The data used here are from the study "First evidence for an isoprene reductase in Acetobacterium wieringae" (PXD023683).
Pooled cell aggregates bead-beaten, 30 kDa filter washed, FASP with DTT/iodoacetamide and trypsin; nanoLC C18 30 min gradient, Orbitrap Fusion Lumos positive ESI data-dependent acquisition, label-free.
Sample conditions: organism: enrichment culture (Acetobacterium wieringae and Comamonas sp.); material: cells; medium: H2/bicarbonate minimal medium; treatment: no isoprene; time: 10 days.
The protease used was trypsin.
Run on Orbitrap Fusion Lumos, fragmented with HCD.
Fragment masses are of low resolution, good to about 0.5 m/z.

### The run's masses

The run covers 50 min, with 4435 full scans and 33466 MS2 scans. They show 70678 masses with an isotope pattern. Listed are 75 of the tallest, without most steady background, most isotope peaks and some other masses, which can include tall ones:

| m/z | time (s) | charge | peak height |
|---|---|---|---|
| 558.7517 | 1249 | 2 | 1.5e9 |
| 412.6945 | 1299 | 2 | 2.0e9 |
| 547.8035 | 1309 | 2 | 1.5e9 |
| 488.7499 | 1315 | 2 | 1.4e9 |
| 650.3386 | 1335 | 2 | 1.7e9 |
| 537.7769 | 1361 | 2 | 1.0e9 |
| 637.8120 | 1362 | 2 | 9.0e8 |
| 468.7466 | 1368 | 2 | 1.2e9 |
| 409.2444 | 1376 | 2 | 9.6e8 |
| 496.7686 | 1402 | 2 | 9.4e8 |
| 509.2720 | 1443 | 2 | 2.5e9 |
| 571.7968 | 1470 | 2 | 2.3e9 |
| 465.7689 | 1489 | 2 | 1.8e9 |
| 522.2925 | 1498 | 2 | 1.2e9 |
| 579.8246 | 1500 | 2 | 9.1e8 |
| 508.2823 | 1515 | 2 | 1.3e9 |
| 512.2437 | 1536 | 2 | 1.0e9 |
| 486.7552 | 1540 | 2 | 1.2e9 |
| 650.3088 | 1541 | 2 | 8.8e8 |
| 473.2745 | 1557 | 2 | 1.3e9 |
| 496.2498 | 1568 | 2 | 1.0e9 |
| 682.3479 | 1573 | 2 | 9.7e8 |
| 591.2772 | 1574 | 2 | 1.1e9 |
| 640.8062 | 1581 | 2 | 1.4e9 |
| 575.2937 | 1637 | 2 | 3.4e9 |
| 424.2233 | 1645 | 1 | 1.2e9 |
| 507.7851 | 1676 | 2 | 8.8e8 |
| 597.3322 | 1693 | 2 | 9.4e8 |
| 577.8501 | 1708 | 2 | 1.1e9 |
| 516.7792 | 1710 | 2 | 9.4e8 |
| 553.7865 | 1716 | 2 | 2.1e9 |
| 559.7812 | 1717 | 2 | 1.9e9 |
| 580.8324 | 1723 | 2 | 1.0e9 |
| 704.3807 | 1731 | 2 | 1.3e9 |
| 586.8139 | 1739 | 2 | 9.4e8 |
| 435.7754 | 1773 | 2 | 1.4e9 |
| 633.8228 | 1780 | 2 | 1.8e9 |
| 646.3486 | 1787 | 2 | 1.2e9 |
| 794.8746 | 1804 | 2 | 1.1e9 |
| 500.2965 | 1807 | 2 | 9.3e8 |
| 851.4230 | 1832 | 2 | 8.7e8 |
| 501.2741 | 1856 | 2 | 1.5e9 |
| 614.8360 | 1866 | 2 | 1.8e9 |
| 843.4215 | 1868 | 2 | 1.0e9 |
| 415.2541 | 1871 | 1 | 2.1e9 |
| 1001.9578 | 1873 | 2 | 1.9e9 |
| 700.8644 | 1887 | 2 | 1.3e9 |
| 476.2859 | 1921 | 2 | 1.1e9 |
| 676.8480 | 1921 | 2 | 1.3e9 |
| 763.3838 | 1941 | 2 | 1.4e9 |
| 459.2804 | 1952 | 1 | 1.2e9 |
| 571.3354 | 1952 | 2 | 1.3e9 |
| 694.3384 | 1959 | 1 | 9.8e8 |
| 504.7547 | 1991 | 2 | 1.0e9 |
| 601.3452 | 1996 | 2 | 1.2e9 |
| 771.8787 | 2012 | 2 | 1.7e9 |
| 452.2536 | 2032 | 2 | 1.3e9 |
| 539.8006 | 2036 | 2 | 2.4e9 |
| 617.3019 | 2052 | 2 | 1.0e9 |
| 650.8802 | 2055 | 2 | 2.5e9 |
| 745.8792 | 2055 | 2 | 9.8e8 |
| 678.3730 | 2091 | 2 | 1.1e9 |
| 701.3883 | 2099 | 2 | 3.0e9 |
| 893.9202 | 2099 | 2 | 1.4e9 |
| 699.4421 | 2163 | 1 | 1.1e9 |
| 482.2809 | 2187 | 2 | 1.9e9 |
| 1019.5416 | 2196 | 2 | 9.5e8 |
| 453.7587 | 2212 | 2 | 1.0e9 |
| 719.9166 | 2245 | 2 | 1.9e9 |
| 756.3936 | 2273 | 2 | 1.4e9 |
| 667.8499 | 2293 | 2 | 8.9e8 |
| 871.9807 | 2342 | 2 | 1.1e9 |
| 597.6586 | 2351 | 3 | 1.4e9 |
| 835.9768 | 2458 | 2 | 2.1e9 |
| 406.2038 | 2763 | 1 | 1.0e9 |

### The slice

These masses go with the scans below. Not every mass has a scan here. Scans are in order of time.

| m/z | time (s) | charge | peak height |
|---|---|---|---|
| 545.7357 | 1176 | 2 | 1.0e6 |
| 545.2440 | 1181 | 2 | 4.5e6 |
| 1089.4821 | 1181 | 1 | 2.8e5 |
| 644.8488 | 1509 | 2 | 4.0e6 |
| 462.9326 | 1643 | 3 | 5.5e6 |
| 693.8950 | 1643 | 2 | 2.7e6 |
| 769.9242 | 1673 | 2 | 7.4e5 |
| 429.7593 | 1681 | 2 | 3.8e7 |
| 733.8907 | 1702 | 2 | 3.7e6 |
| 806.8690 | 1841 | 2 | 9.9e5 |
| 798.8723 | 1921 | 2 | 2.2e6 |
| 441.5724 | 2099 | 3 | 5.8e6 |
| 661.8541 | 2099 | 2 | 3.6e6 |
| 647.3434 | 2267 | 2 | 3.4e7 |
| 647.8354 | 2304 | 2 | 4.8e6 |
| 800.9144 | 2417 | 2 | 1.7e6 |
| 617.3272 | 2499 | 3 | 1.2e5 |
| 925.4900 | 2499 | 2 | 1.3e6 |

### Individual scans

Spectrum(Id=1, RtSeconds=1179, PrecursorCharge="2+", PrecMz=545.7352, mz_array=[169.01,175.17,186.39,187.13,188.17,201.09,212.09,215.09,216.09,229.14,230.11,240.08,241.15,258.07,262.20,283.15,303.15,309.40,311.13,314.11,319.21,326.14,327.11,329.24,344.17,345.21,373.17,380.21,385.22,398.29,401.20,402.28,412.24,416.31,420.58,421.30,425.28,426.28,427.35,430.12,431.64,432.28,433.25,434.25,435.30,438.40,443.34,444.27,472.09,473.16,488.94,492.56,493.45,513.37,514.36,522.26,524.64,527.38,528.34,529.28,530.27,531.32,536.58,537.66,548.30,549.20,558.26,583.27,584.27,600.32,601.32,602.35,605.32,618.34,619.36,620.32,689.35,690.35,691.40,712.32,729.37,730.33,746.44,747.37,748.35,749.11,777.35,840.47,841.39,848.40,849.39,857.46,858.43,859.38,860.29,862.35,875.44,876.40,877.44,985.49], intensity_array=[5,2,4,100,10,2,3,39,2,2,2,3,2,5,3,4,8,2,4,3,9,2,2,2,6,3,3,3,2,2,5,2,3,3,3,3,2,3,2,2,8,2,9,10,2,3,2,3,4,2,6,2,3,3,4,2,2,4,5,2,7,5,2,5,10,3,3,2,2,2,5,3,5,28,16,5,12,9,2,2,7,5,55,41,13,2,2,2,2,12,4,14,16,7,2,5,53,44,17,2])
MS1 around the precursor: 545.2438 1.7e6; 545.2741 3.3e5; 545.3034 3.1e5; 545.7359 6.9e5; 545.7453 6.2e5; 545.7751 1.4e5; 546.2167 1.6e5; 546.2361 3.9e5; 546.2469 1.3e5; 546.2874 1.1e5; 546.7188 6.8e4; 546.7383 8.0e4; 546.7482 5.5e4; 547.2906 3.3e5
Leading candidate: DVEGAANN[+0.9840]GDK
Conf.: moderate
Other contenders: DVEGAAN[+0.9840]NGDK (very low)
Same sequence; the site is what is uncertain.
Peak annotations (top candidate):
- 262.20: y2+
- 319.21: y3+
- 434.25: y4+
- 548.30: y5+
- 619.36: y6+
- 690.35: y7+
- 747.37: y8+
- 876.40: y9+
- 215.09: b2+
- 344.17: b3+
- 401.20: b4+
- 416.31: y4-H2O+
- 530.27: y5-H2O+
- 601.32: y6-H2O+
- 729.37: y8-H2O+
- 858.43: y9-H2O+
- 187.13: a2+
- 373.17: a4+
- 444.27: a5+
- 402.28: b4+ iso1
- 435.30: y4+ iso1
- 549.20: y5+ iso1
- 620.32: y6+ iso1
- 691.40: y7+ iso1
- 748.35: y8+ iso1
- 877.44: y9+ iso1

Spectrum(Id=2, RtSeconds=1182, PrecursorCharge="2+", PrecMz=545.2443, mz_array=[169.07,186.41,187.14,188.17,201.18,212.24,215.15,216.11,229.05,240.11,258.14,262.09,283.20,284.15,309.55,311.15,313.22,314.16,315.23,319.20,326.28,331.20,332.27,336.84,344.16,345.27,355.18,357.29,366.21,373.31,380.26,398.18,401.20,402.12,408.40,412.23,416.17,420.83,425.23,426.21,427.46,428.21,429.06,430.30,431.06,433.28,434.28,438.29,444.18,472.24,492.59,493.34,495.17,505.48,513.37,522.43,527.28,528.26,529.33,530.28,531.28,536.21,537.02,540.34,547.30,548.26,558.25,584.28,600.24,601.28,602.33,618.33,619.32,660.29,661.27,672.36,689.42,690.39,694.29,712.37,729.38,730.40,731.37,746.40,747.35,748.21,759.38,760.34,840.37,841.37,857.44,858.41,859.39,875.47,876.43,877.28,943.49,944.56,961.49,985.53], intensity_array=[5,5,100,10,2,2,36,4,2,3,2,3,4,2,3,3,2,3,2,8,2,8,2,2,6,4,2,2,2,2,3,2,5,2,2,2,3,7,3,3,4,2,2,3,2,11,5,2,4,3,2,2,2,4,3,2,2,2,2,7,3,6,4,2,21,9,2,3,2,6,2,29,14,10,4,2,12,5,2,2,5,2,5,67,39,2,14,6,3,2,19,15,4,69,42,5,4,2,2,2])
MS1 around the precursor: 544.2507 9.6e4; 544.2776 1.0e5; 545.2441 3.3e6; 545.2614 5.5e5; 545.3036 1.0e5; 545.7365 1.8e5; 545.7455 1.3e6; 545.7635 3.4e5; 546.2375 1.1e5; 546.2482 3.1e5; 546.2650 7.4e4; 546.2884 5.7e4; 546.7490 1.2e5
Leading candidate: DVEGAANNGDK
Conf.: very high
Peak annotations:
- 262.09: y2+
- 319.20: y3+
- 433.28: y4+
- 547.30: y5+
- 618.33: y6+
- 689.42: y7+
- 746.40: y8+
- 875.47: y9+
- 438.29: y9++
- 215.15: b2+
- 344.16: b3+
- 401.20: b4+
- 472.24: b5+
- 943.49: b10+
- 530.28: y5-NH3+
- 601.28: y6-NH3+
- 672.36: y7-NH3+
- 729.38: y8-NH3+
- 857.44: y9-H2O+
- 326.28: b3-H2O+
- 187.14: a2+
- 402.12: b4+ iso1
- 531.28: y5-NH3+ iso1
- 548.26: y5+ iso1
- 602.33: y6-NH3+ iso1
- 619.32: y6+ iso1
- 690.39: y7+ iso1
- 730.40: y8-NH3+ iso1
- 747.35: y8+ iso1
- 876.43: y9+ iso1
- 944.56: b10+ iso1

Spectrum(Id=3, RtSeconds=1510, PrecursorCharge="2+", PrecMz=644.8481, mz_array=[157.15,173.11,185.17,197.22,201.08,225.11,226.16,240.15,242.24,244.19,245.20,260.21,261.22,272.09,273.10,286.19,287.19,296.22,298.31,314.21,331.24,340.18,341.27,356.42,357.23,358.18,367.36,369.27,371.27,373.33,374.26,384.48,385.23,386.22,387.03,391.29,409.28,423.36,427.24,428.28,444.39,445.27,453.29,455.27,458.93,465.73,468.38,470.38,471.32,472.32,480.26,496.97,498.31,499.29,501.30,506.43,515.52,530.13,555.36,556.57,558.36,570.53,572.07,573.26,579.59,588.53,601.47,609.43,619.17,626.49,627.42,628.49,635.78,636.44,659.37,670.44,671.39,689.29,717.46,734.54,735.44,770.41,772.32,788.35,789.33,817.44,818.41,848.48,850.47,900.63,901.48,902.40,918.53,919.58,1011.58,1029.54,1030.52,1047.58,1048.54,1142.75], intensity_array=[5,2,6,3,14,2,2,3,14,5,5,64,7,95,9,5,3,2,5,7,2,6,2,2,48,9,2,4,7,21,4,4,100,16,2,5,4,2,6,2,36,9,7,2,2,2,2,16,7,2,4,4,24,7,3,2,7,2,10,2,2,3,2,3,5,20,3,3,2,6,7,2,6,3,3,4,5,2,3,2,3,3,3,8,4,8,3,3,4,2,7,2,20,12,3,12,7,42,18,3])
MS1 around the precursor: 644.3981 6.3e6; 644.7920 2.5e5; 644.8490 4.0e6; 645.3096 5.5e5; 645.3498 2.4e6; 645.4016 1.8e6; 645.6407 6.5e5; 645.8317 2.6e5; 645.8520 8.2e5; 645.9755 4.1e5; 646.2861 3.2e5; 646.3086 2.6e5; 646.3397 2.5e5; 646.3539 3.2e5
Leading candidate: not identified

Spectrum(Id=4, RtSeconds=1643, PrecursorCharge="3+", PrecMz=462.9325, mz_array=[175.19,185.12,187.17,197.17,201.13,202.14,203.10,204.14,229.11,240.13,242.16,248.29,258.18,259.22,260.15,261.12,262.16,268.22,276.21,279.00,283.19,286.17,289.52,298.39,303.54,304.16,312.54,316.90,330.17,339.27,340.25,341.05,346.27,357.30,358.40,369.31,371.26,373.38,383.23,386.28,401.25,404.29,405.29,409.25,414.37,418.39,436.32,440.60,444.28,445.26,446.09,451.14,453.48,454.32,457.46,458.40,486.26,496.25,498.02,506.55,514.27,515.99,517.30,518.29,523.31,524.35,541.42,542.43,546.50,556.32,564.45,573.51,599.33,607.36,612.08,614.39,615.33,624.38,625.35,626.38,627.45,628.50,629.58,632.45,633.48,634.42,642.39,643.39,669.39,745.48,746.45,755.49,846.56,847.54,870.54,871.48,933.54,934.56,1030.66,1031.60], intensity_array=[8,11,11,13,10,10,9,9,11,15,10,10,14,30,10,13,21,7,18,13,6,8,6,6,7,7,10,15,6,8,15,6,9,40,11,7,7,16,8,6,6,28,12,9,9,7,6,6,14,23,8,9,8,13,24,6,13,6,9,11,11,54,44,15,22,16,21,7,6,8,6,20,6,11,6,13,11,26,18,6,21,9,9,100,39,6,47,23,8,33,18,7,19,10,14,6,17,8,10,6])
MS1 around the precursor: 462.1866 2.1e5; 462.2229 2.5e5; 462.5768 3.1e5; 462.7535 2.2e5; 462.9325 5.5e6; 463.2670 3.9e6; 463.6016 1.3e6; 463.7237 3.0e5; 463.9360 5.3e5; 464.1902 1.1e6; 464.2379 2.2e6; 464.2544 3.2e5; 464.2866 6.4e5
Leading candidate: KIDPSTLDLKEK
Conf.: very high
Peak annotations:
- 276.21: y2+
- 404.29: y3+
- 517.30: y4+
- 632.45: y5+
- 316.90: y5++
- 745.48: y6+
- 373.38: y6++
- 846.56: y7+
- 933.54: y8+
- 1030.66: y9+
- 515.99: y9++
- 573.51: y10++
- 242.16: b2+
- 357.30: b3+
- 454.32: b4+
- 541.42: b5+
- 642.39: b6+
- 755.49: b7+
- 870.54: b8+
- 556.32: b10++
- 258.18: y2-H2O+
- 386.28: y3-H2O+
- 564.45: y10-H2O++
- 339.27: b3-H2O+
- 340.25: b3-NH3+
- 523.31: b5-H2O+
- 624.38: b6-H2O+
- 369.31: b7-H2O++
- 259.22: y2-NH3+ or y4++
- 358.40: b3+ iso1
- 518.29: y4+ iso1
- 542.43: b5+ iso1
- 633.48: y5+ iso1
- 643.39: b6+ iso1
- 746.45: y6+ iso1
- 847.54: y7+ iso1
- 871.48: b8+ iso1
- 934.56: y8+ iso1
- 1031.60: y9+ iso1

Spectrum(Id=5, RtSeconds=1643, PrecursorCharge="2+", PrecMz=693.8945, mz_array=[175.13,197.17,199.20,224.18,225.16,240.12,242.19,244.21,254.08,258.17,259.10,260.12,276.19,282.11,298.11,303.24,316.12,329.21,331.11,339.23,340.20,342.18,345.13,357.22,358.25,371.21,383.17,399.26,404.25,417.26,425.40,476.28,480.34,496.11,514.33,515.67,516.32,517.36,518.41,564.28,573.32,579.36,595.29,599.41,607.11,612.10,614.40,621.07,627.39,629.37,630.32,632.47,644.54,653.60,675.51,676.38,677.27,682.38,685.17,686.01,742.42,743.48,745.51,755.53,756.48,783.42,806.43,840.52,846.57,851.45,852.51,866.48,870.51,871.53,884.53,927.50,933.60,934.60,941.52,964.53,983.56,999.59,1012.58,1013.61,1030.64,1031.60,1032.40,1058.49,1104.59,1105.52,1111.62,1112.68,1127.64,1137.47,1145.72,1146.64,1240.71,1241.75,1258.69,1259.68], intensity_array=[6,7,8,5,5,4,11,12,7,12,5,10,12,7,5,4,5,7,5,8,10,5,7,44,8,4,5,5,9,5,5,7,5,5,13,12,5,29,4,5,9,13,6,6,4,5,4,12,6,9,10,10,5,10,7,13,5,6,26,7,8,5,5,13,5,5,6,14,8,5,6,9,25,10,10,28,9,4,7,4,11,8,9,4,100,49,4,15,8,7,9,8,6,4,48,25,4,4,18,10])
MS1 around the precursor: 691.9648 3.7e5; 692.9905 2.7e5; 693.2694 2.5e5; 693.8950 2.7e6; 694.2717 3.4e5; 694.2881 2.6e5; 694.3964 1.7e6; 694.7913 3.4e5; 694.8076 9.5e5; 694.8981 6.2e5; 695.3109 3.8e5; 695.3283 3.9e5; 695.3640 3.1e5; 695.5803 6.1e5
Same neutral mass as scan 4, in a different charge state and at about the same time. Shared peaks include scan 4's y3+, y4+, y5+, y6+, y7+, y8+, y9+ and y10++.
Leading candidate: KIDPSTLDLKEK
Conf.: very high
Peak annotations:
- 276.19: y2+
- 404.25: y3+
- 517.36: y4+
- 632.47: y5+
- 745.51: y6+
- 846.57: y7+
- 933.60: y8+
- 1030.64: y9+
- 1145.72: y10+
- 573.32: y10++
- 1258.69: y11+
- 242.19: b2+
- 357.22: b3+
- 755.53: b7+
- 870.51: b8+
- 983.56: b9+
- 1111.62: b10+
- 258.17: y2-H2O+
- 1012.58: y9-H2O+
- 1127.64: y10-H2O+
- 224.18: b2-H2O+
- 339.23: b3-H2O+
- 340.20: b3-NH3+
- 852.51: b8-H2O+
- 329.21: a3+
- 621.07: b11++ or y11-H2O++
- 685.17: precursor-H2O++
- 358.25: b3+ iso1
- 518.41: y4+ iso1
- 756.48: b7+ iso1
- 871.53: b8+ iso1
- 934.60: y8+ iso1
- 1031.60: y9+ iso1
- 1112.68: b10+ iso1
- 1146.64: y10+ iso1
- 1259.68: y11+ iso1

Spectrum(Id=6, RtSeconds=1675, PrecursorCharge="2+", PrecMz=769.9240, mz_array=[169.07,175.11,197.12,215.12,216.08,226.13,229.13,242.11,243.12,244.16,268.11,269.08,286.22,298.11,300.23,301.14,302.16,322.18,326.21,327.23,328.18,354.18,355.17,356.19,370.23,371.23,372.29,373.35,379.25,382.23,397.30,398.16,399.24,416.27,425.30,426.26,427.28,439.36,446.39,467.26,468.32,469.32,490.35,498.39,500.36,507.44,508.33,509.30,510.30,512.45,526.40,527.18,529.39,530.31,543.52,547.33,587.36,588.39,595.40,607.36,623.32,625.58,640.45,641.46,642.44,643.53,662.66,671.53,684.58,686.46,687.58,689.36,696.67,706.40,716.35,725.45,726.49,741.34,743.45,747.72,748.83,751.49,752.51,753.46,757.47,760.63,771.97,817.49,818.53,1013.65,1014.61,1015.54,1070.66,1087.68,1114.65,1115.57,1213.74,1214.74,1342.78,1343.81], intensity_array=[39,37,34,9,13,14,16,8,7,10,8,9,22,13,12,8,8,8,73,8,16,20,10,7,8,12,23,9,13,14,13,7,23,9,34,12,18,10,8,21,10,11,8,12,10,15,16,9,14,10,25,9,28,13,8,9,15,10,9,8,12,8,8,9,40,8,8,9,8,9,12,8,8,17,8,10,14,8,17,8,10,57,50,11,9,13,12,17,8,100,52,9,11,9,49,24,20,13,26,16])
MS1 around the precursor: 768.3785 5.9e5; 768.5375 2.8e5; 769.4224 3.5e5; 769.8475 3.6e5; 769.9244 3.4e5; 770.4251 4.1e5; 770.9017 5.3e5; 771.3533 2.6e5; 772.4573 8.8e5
Leading candidate: PVEVTPVTESKPQK
Conf.: very high
Peak annotations:
- 372.29: y3+
- 500.36: y4+
- 587.36: y5+
- 716.35: y6+
- 817.49: y7+
- 1013.65: y9+
- 507.44: y9++
- 1114.65: y10+
- 1213.74: y11+
- 607.36: y11++
- 1342.78: y12+
- 197.12: b2+
- 326.21: b3+
- 425.30: b4+
- 526.40: b5+
- 623.32: b6+
- 508.33: b5-H2O+
- 169.07: a2+
- 397.30: a4+
- 498.39: a5+
- 595.40: a6+
- 426.26: b4+ iso1
- 818.53: y7+ iso1
- 1014.61: y9+ iso1
- 1115.57: y10+ iso1
- 1214.74: y11+ iso1
- 1343.81: y12+ iso1

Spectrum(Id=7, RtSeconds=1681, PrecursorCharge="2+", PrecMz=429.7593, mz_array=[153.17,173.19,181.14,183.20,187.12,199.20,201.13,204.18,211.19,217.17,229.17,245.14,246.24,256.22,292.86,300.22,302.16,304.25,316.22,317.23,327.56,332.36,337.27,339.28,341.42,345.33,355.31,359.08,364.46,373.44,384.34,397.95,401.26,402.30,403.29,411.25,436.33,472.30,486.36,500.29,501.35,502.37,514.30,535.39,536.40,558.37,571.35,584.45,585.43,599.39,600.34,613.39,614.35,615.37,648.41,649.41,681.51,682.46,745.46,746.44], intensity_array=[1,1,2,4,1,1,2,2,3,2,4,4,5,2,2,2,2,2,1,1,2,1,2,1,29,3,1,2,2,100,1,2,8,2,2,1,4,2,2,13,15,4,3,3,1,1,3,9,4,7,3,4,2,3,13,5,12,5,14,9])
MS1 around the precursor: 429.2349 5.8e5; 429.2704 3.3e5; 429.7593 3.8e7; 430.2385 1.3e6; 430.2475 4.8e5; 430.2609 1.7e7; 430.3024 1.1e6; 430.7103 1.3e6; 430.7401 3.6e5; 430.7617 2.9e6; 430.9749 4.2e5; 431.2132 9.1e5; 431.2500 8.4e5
Leading candidate: LPM[+15.9949]GVVVK
Conf.: moderate
Other contenders: MIKLEPK (very low)
More than one peptide fits the precursor and some of the fragments.
Peak annotations (top candidate):
- 246.24: y2+
- 345.33: y3+
- 501.35: y5+
- 648.41: y6+
- 745.46: y7+
- 373.44: y7++
- 211.19: b2+
- 514.30: b5+
- 613.39: b6+
- 229.17: y2-NH3+
- 183.20: a2+
- 502.37: y5+ iso1
- 614.35: b6+ iso1
- 649.41: y6+ iso1

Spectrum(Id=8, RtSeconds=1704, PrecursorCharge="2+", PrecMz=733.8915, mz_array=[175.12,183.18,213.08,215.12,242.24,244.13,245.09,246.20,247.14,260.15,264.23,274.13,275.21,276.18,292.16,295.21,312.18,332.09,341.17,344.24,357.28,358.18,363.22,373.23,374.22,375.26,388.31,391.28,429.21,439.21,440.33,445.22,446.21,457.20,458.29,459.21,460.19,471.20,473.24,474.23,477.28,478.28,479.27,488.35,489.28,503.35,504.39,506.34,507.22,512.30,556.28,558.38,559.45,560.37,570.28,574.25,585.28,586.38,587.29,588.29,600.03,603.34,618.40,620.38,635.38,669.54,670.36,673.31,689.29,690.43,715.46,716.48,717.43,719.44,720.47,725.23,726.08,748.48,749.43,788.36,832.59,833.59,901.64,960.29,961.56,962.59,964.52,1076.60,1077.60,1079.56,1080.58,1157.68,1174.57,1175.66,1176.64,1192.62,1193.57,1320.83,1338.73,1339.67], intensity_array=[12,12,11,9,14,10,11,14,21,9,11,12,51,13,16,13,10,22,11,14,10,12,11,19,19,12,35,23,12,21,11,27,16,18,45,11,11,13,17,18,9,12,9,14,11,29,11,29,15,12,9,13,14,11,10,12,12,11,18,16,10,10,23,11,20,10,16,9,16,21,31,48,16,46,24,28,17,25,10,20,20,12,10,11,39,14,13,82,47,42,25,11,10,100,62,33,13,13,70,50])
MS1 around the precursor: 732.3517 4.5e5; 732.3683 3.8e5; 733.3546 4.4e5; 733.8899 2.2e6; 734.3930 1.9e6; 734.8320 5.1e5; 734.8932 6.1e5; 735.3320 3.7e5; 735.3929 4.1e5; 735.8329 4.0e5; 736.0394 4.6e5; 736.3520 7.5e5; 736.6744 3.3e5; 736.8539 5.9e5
Leading candidate: KYVDEITDDLKK
Conf.: very high
Peak annotations:
- 275.21: y2+
- 388.31: y3+
- 503.35: y4+
- 618.40: y5+
- 719.44: y6+
- 832.59: y7+
- 961.56: y8+
- 1076.60: y9+
- 1175.66: y10+
- 1338.73: y11+
- 292.16: b2+
- 391.28: b3+
- 506.34: b4+
- 635.38: b5+
- 748.48: b6+
- 964.52: b8+
- 1079.56: b9+
- 1192.62: b10+
- 1157.68: y10-H2O+
- 274.13: b2-H2O+
- 373.23: b3-H2O+
- 374.22: b3-NH3+
- 488.35: b4-H2O+
- 1174.57: b10-H2O+
- 264.23: a2+
- 363.22: a3+
- 478.28: a4+
- 725.23: precursor-H2O++
- 504.39: y4+ iso1
- 720.47: y6+ iso1
- 749.43: b6+ iso1
- 833.59: y7+ iso1
- 962.59: y8+ iso1
- 1077.60: y9+ iso1
- 1080.58: b9+ iso1
- 1176.64: y10+ iso1
- 1193.57: b10+ iso1
- 1339.67: y11+ iso1

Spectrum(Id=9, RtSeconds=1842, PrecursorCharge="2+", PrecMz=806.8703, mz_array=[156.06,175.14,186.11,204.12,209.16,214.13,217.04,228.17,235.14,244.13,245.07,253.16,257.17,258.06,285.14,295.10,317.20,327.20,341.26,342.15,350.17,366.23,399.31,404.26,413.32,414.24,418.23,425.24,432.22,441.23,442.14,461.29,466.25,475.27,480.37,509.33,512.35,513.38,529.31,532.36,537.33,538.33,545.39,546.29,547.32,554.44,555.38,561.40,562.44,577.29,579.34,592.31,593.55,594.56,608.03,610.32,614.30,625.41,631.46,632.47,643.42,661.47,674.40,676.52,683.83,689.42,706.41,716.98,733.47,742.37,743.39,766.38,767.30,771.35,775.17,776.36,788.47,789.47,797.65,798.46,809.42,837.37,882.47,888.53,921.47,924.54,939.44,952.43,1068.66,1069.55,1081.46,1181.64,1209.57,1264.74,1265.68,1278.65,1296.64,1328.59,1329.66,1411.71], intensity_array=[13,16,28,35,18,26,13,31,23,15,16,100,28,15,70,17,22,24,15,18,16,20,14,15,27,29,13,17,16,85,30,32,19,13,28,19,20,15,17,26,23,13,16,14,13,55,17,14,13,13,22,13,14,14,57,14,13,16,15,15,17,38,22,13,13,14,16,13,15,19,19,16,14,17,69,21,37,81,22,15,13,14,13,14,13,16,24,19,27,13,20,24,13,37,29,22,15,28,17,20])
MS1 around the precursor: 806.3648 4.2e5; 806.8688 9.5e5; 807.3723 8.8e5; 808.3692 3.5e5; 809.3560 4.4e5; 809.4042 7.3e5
Leading candidate: HFM[+15.9949]IEYDEAGSIGK
Conf.: very high
Peak annotations:
- 204.12: y2+
- 317.20: y3+
- 404.26: y4+
- 461.29: y5+
- 532.36: y6+
- 661.47: y7+
- 776.36: y8+
- 939.44: y9+
- 1181.64: y11+
- 1328.59: y12+
- 285.14: b2+
- 432.22: b3+
- 545.39: b4+
- 674.40: b5+
- 837.37: b6+
- 952.43: b7+
- 1081.46: b8+
- 1209.57: b10+
- 1296.64: b11+
- 186.11: y2-H2O+
- 921.47: y9-H2O+
- 414.24: b3-H2O+
- 257.17: a2+
- 809.42: a6+
- 1329.66: y12+ iso1

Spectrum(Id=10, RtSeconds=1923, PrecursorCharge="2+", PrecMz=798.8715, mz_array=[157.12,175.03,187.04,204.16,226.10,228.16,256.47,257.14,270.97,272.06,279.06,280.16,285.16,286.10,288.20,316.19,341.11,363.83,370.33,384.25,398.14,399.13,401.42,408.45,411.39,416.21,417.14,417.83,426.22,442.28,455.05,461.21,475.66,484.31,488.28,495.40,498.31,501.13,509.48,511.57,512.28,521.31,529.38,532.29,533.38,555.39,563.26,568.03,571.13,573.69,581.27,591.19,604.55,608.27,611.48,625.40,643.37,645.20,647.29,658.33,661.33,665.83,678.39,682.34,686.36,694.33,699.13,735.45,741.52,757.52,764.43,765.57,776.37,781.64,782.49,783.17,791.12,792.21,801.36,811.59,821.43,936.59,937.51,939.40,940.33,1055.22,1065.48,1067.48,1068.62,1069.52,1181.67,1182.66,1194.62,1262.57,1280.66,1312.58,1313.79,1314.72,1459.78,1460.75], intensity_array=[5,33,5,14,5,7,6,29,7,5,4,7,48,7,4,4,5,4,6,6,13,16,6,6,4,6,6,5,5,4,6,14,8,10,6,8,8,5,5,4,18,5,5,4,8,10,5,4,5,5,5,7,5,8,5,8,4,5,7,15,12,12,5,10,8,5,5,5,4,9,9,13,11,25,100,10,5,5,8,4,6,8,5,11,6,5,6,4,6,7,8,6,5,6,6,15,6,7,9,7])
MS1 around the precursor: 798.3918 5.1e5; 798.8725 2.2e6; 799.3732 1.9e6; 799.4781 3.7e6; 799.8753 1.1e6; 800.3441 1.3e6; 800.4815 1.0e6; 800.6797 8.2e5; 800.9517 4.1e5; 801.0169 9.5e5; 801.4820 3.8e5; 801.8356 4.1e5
Against scan 9, the neutral mass is about 16.00 Da lighter. Recurring here: scan 9's b2+, y2+, y5+, y6+, y7+, y8+, y9+ and y11+. Moved by the same mass: that scan's b3+ to 416.21, b4+ to 529.38, b5+ to 658.33, b6+ to 821.43, b8+ to 1065.48.
Leading candidate: HFMIEYDEAGSIGK
Conf.: very high
Peak annotations:
- 204.16: y2+
- 461.21: y5+
- 532.29: y6+
- 661.33: y7+
- 776.37: y8+
- 939.40: y9+
- 1068.62: y10+
- 1181.67: y11+
- 1312.58: y12+
- 1459.78: y13+
- 285.16: b2+
- 416.21: b3+
- 529.38: b4+
- 658.33: b5+
- 821.43: b6+
- 1065.48: b8+
- 533.38: b8++
- 1280.66: b11+
- 643.37: y7-H2O+
- 398.14: b3-H2O+
- 399.13: b3-NH3+
- 512.28: b4-NH3+
- 1262.57: b11-H2O+
- 257.14: a2+
- 940.33: y9+ iso1
- 1182.66: y11+ iso1
- 1460.75: y13+ iso1

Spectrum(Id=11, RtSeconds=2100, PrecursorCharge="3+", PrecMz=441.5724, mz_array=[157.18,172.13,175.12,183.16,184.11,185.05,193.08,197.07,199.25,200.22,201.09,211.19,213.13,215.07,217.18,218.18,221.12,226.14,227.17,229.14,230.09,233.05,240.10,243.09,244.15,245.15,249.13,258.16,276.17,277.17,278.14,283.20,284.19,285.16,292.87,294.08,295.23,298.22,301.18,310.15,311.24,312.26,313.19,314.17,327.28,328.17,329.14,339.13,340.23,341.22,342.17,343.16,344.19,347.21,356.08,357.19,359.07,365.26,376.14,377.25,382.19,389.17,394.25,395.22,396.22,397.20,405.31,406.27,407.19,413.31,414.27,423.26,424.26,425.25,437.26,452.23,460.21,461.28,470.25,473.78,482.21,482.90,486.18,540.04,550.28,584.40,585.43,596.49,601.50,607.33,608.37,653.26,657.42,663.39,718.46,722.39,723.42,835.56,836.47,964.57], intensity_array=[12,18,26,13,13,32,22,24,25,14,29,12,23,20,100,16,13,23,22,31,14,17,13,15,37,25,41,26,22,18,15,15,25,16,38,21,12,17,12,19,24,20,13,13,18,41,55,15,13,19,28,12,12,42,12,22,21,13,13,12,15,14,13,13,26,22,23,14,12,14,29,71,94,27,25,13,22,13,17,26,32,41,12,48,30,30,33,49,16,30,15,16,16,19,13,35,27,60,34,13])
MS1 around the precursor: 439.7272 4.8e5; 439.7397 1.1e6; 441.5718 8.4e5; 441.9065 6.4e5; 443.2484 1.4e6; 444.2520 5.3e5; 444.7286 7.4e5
Leading candidate: MLDKLDFLAEK
Conf.: very high
Peak annotations:
- 276.17: y2+
- 347.21: y3+
- 460.21: y4+
- 607.33: y5+
- 722.39: y6+
- 835.56: y7+
- 482.21: y8++
- 540.04: y9++
- 596.49: y10++
- 601.50: b5+
- 301.18: b5++
- 342.17: b3-H2O+
- 470.25: b4-H2O+
- 217.18: a2+
- 608.37: y5+ iso1
- 836.47: y7+ iso1

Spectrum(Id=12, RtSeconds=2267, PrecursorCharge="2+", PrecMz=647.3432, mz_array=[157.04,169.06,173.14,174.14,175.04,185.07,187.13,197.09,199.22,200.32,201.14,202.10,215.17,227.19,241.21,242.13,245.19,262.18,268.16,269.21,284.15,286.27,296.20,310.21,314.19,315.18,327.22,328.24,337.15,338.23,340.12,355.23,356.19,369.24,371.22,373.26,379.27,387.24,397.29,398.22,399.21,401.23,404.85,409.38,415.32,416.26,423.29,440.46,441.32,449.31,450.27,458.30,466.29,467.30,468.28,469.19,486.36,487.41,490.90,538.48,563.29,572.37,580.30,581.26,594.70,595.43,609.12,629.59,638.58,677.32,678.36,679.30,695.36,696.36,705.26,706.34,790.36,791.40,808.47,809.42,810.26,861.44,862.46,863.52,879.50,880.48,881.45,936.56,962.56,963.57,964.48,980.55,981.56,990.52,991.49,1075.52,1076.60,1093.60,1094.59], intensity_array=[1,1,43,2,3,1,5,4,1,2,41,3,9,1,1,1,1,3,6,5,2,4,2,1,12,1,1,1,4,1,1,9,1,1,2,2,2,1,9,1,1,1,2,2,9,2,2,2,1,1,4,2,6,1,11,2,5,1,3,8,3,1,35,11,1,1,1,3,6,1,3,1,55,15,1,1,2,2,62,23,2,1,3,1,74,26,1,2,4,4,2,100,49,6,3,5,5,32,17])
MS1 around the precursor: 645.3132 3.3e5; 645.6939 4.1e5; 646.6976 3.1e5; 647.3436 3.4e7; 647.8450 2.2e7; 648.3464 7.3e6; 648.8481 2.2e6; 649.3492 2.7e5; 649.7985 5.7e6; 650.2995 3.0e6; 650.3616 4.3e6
Leading candidate: SLLTAIDNGFSR
Conf.: very high
Peak annotations:
- 175.04: y1+
- 262.18: y2+
- 409.38: y3+
- 466.29: y4+
- 580.30: y5+
- 695.36: y6+
- 808.47: y7+
- 404.85: y7++
- 879.50: y8+
- 440.46: y8++
- 980.55: y9+
- 490.90: y9++
- 1093.60: y10+
- 201.14: b2+
- 314.19: b3+
- 415.32: b4+
- 486.36: b5+
- 563.29: y5-NH3+
- 678.36: y6-NH3+
- 862.46: y8-NH3+
- 962.56: y9-H2O+
- 1075.52: y10-H2O+
- 1076.60: y10-NH3+
- 538.48: y10-H2O++
- 397.29: b4-H2O+
- 468.28: b5-H2O+
- 173.14: a2+
- 286.27: a3+
- 638.58: precursor-H2O++
- 398.22: b4-H2O+ iso1
- 416.26: b4+ iso1
- 467.30: y4+ iso1
- 469.19: b5-H2O+ iso1
- 487.41: b5+ iso1
- 581.26: y5+ iso1
- 679.30: y6-NH3+ iso1
- 696.36: y6+ iso1
- 809.42: y7+ iso1
- 863.52: y8-NH3+ iso1
- 880.48: y8+ iso1
- 981.56: y9+ iso1
- 1094.59: y10+ iso1

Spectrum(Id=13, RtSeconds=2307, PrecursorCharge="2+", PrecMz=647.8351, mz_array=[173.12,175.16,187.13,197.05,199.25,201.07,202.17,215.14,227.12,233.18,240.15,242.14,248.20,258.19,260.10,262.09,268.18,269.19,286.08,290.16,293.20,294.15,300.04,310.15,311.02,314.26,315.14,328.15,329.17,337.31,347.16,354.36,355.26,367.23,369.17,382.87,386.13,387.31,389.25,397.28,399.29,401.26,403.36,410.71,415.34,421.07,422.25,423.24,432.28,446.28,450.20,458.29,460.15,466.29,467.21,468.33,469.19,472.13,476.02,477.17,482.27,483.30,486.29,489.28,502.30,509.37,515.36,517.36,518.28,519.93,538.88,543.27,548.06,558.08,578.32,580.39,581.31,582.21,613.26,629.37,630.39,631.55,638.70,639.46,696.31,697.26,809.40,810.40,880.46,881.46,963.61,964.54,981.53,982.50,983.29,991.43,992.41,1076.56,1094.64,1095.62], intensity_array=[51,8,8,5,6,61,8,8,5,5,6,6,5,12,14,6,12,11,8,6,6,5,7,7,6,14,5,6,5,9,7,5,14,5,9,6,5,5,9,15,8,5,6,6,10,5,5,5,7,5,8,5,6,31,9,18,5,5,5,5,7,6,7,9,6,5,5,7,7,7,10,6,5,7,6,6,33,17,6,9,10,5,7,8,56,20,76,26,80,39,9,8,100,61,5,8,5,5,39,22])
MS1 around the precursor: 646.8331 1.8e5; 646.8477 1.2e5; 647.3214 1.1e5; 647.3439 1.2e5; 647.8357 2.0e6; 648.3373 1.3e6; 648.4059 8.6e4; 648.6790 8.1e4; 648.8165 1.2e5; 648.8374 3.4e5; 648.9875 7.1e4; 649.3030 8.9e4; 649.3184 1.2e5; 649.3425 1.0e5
Against scan 12, this peptide measures about 0.98 Da heavier. Shared peaks include scan 12's b2+, b3+, b4+, b5+, y1+ and y4+.
Leading candidate: SLLTAIDN[+0.9840]GFSR
Conf.: high
Peak annotations:
- 175.16: y1+
- 466.29: y4+
- 581.31: y5+
- 696.31: y6+
- 809.40: y7+
- 880.46: y8+
- 981.53: y9+
- 1094.64: y10+
- 201.07: b2+
- 314.26: b3+
- 415.34: b4+
- 486.29: b5+
- 1076.56: y10-H2O+
- 538.88: y10-H2O++
- 397.28: b4-H2O+
- 468.33: b5-H2O+
- 173.12: a2+
- 458.29: a5+
- 467.21: y4+ iso1
- 469.19: b5-H2O+ iso1
- 697.26: y6+ iso1
- 810.40: y7+ iso1
- 881.46: y8+ iso1
- 982.50: y9+ iso1
- 1095.62: y10+ iso1

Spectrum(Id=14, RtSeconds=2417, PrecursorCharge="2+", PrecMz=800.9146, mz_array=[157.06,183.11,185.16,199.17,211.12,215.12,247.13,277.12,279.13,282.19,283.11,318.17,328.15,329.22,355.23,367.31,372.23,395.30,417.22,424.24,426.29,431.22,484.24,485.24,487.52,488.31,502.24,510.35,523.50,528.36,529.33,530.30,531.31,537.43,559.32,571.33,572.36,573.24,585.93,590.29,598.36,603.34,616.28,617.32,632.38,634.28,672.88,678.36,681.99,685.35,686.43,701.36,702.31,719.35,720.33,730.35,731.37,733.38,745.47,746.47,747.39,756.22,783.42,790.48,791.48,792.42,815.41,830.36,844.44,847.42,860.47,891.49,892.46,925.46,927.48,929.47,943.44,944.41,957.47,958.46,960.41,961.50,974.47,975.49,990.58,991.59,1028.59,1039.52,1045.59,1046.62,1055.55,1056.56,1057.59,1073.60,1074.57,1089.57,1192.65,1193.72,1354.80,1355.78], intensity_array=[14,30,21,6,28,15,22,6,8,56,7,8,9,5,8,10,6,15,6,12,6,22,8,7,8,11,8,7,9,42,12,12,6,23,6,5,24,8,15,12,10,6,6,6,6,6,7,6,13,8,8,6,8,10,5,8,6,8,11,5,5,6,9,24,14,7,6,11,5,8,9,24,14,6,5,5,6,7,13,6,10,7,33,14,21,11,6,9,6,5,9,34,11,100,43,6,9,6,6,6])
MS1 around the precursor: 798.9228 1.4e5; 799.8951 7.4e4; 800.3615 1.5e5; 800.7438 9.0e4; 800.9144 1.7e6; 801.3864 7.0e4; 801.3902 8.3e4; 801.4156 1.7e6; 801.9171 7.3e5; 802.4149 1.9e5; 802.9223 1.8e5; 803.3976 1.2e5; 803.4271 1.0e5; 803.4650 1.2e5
Leading candidate: ILQENFDNVPIALD
Conf.: low
Other contenders: LLQENFDNVPIALD (low)
Mass alone cannot separate the I and L versions.
Peak annotations (top candidate):
- 247.13: y2+
- 318.17: y3+
- 431.22: y4+
- 528.36: y5+
- 355.23: b3+
- 484.24: b4+
- 598.36: b5+
- 745.47: b6+
- 860.47: b7+
- 974.47: b8+
- 1073.60: b9+
- 1354.80: b12+
- 510.35: y5-H2O+
- 957.47: b8-NH3+
- 1055.55: b9-H2O+
- 1056.56: b9-NH3+
- 199.17: a2+
- 1045.59: a9+
- 529.33: y5+ iso1
- 746.47: b6+ iso1
- 958.46: b8-NH3+ iso1
- 975.49: b8+ iso1
- 1057.59: b9-NH3+ iso1
- 1074.57: b9+ iso1
- 1355.78: b12+ iso1

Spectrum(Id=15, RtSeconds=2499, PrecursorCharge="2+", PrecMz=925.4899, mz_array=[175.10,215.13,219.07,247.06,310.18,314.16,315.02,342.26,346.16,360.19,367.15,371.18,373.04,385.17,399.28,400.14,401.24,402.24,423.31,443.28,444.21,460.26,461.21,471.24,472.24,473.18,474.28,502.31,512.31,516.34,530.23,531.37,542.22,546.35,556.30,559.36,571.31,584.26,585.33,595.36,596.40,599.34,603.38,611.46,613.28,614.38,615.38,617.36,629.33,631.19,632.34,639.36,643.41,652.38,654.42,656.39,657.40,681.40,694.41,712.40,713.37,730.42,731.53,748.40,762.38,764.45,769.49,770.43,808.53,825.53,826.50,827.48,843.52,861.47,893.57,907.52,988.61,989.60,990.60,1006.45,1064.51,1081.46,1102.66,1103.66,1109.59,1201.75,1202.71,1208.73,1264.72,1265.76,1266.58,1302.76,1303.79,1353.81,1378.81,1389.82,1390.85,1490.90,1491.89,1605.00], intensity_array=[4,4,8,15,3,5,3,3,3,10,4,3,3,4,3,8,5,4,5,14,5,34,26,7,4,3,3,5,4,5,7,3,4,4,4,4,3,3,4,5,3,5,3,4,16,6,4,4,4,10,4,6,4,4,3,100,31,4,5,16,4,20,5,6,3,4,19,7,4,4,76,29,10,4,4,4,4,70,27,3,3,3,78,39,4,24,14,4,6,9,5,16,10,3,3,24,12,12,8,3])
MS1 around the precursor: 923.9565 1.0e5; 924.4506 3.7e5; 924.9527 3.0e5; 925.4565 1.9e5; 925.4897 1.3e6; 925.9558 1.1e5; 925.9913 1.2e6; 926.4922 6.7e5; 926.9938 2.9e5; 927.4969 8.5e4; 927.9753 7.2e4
Leading candidate: DMLTSTVLYGIPVPTSR
Conf.: very high
Peak annotations:
- 175.10: y1+
- 460.26: y4+
- 559.36: y5+
- 656.39: y6+
- 769.49: y7+
- 826.50: y8+
- 989.60: y9+
- 1102.66: y10+
- 1201.75: y11+
- 1302.76: y12+
- 1389.82: y13+
- 1490.90: y14+
- 247.06: b2+
- 360.19: b3+
- 461.21: b4+
- 748.40: b7+
- 861.47: b8+
- 1081.46: b10+
- 346.16: y3-NH3+
- 639.36: y6-NH3+
- 808.53: y8-H2O+
- 342.26: b3-H2O+
- 530.23: b5-H2O+
- 631.19: b6-H2O+
- 730.42: b7-H2O+
- 843.52: b8-H2O+
- 1006.45: b9-H2O+
- 219.07: a2+
- 443.28: y4-NH3+ or b4-H2O+
- 531.37: b5-H2O+ iso1
- 657.40: y6+ iso1
- 731.53: b7-H2O+ iso1
- 770.43: y7+ iso1
- 827.48: y8+ iso1
- 990.60: y9+ iso1
- 1103.66: y10+ iso1
- 1202.71: y11+ iso1
- 1303.79: y12+ iso1
- 1491.89: y14+ iso1

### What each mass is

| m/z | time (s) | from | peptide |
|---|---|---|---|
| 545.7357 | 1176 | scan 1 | DVEGAANN[+0.9840]GDK (site uncertain) |
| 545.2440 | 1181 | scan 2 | DVEGAANNGDK |
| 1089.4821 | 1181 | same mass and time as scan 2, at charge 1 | DVEGAANNGDK |
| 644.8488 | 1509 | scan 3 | no label |
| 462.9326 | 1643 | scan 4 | KIDPSTLDLKEK |
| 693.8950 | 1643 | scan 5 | KIDPSTLDLKEK |
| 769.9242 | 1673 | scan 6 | PVEVTPVTESKPQK |
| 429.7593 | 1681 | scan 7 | LPM[+15.9949]GVVVK (uncertain) |
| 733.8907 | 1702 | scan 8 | KYVDEITDDLKK |
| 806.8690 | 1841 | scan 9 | HFM[+15.9949]IEYDEAGSIGK |
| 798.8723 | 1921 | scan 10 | HFMIEYDEAGSIGK |
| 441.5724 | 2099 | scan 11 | MLDKLDFLAEK |
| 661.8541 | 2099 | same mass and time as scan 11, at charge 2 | MLDKLDFLAEK |
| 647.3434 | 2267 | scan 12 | SLLTAIDNGFSR |
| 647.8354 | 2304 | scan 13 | SLLTAIDN[+0.9840]GFSR |
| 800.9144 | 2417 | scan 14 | ILQENFDNVPIALD (I or L uncertain) |
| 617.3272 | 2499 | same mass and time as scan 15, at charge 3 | DMLTSTVLYGIPVPTSR |
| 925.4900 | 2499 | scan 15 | DMLTSTVLYGIPVPTSR |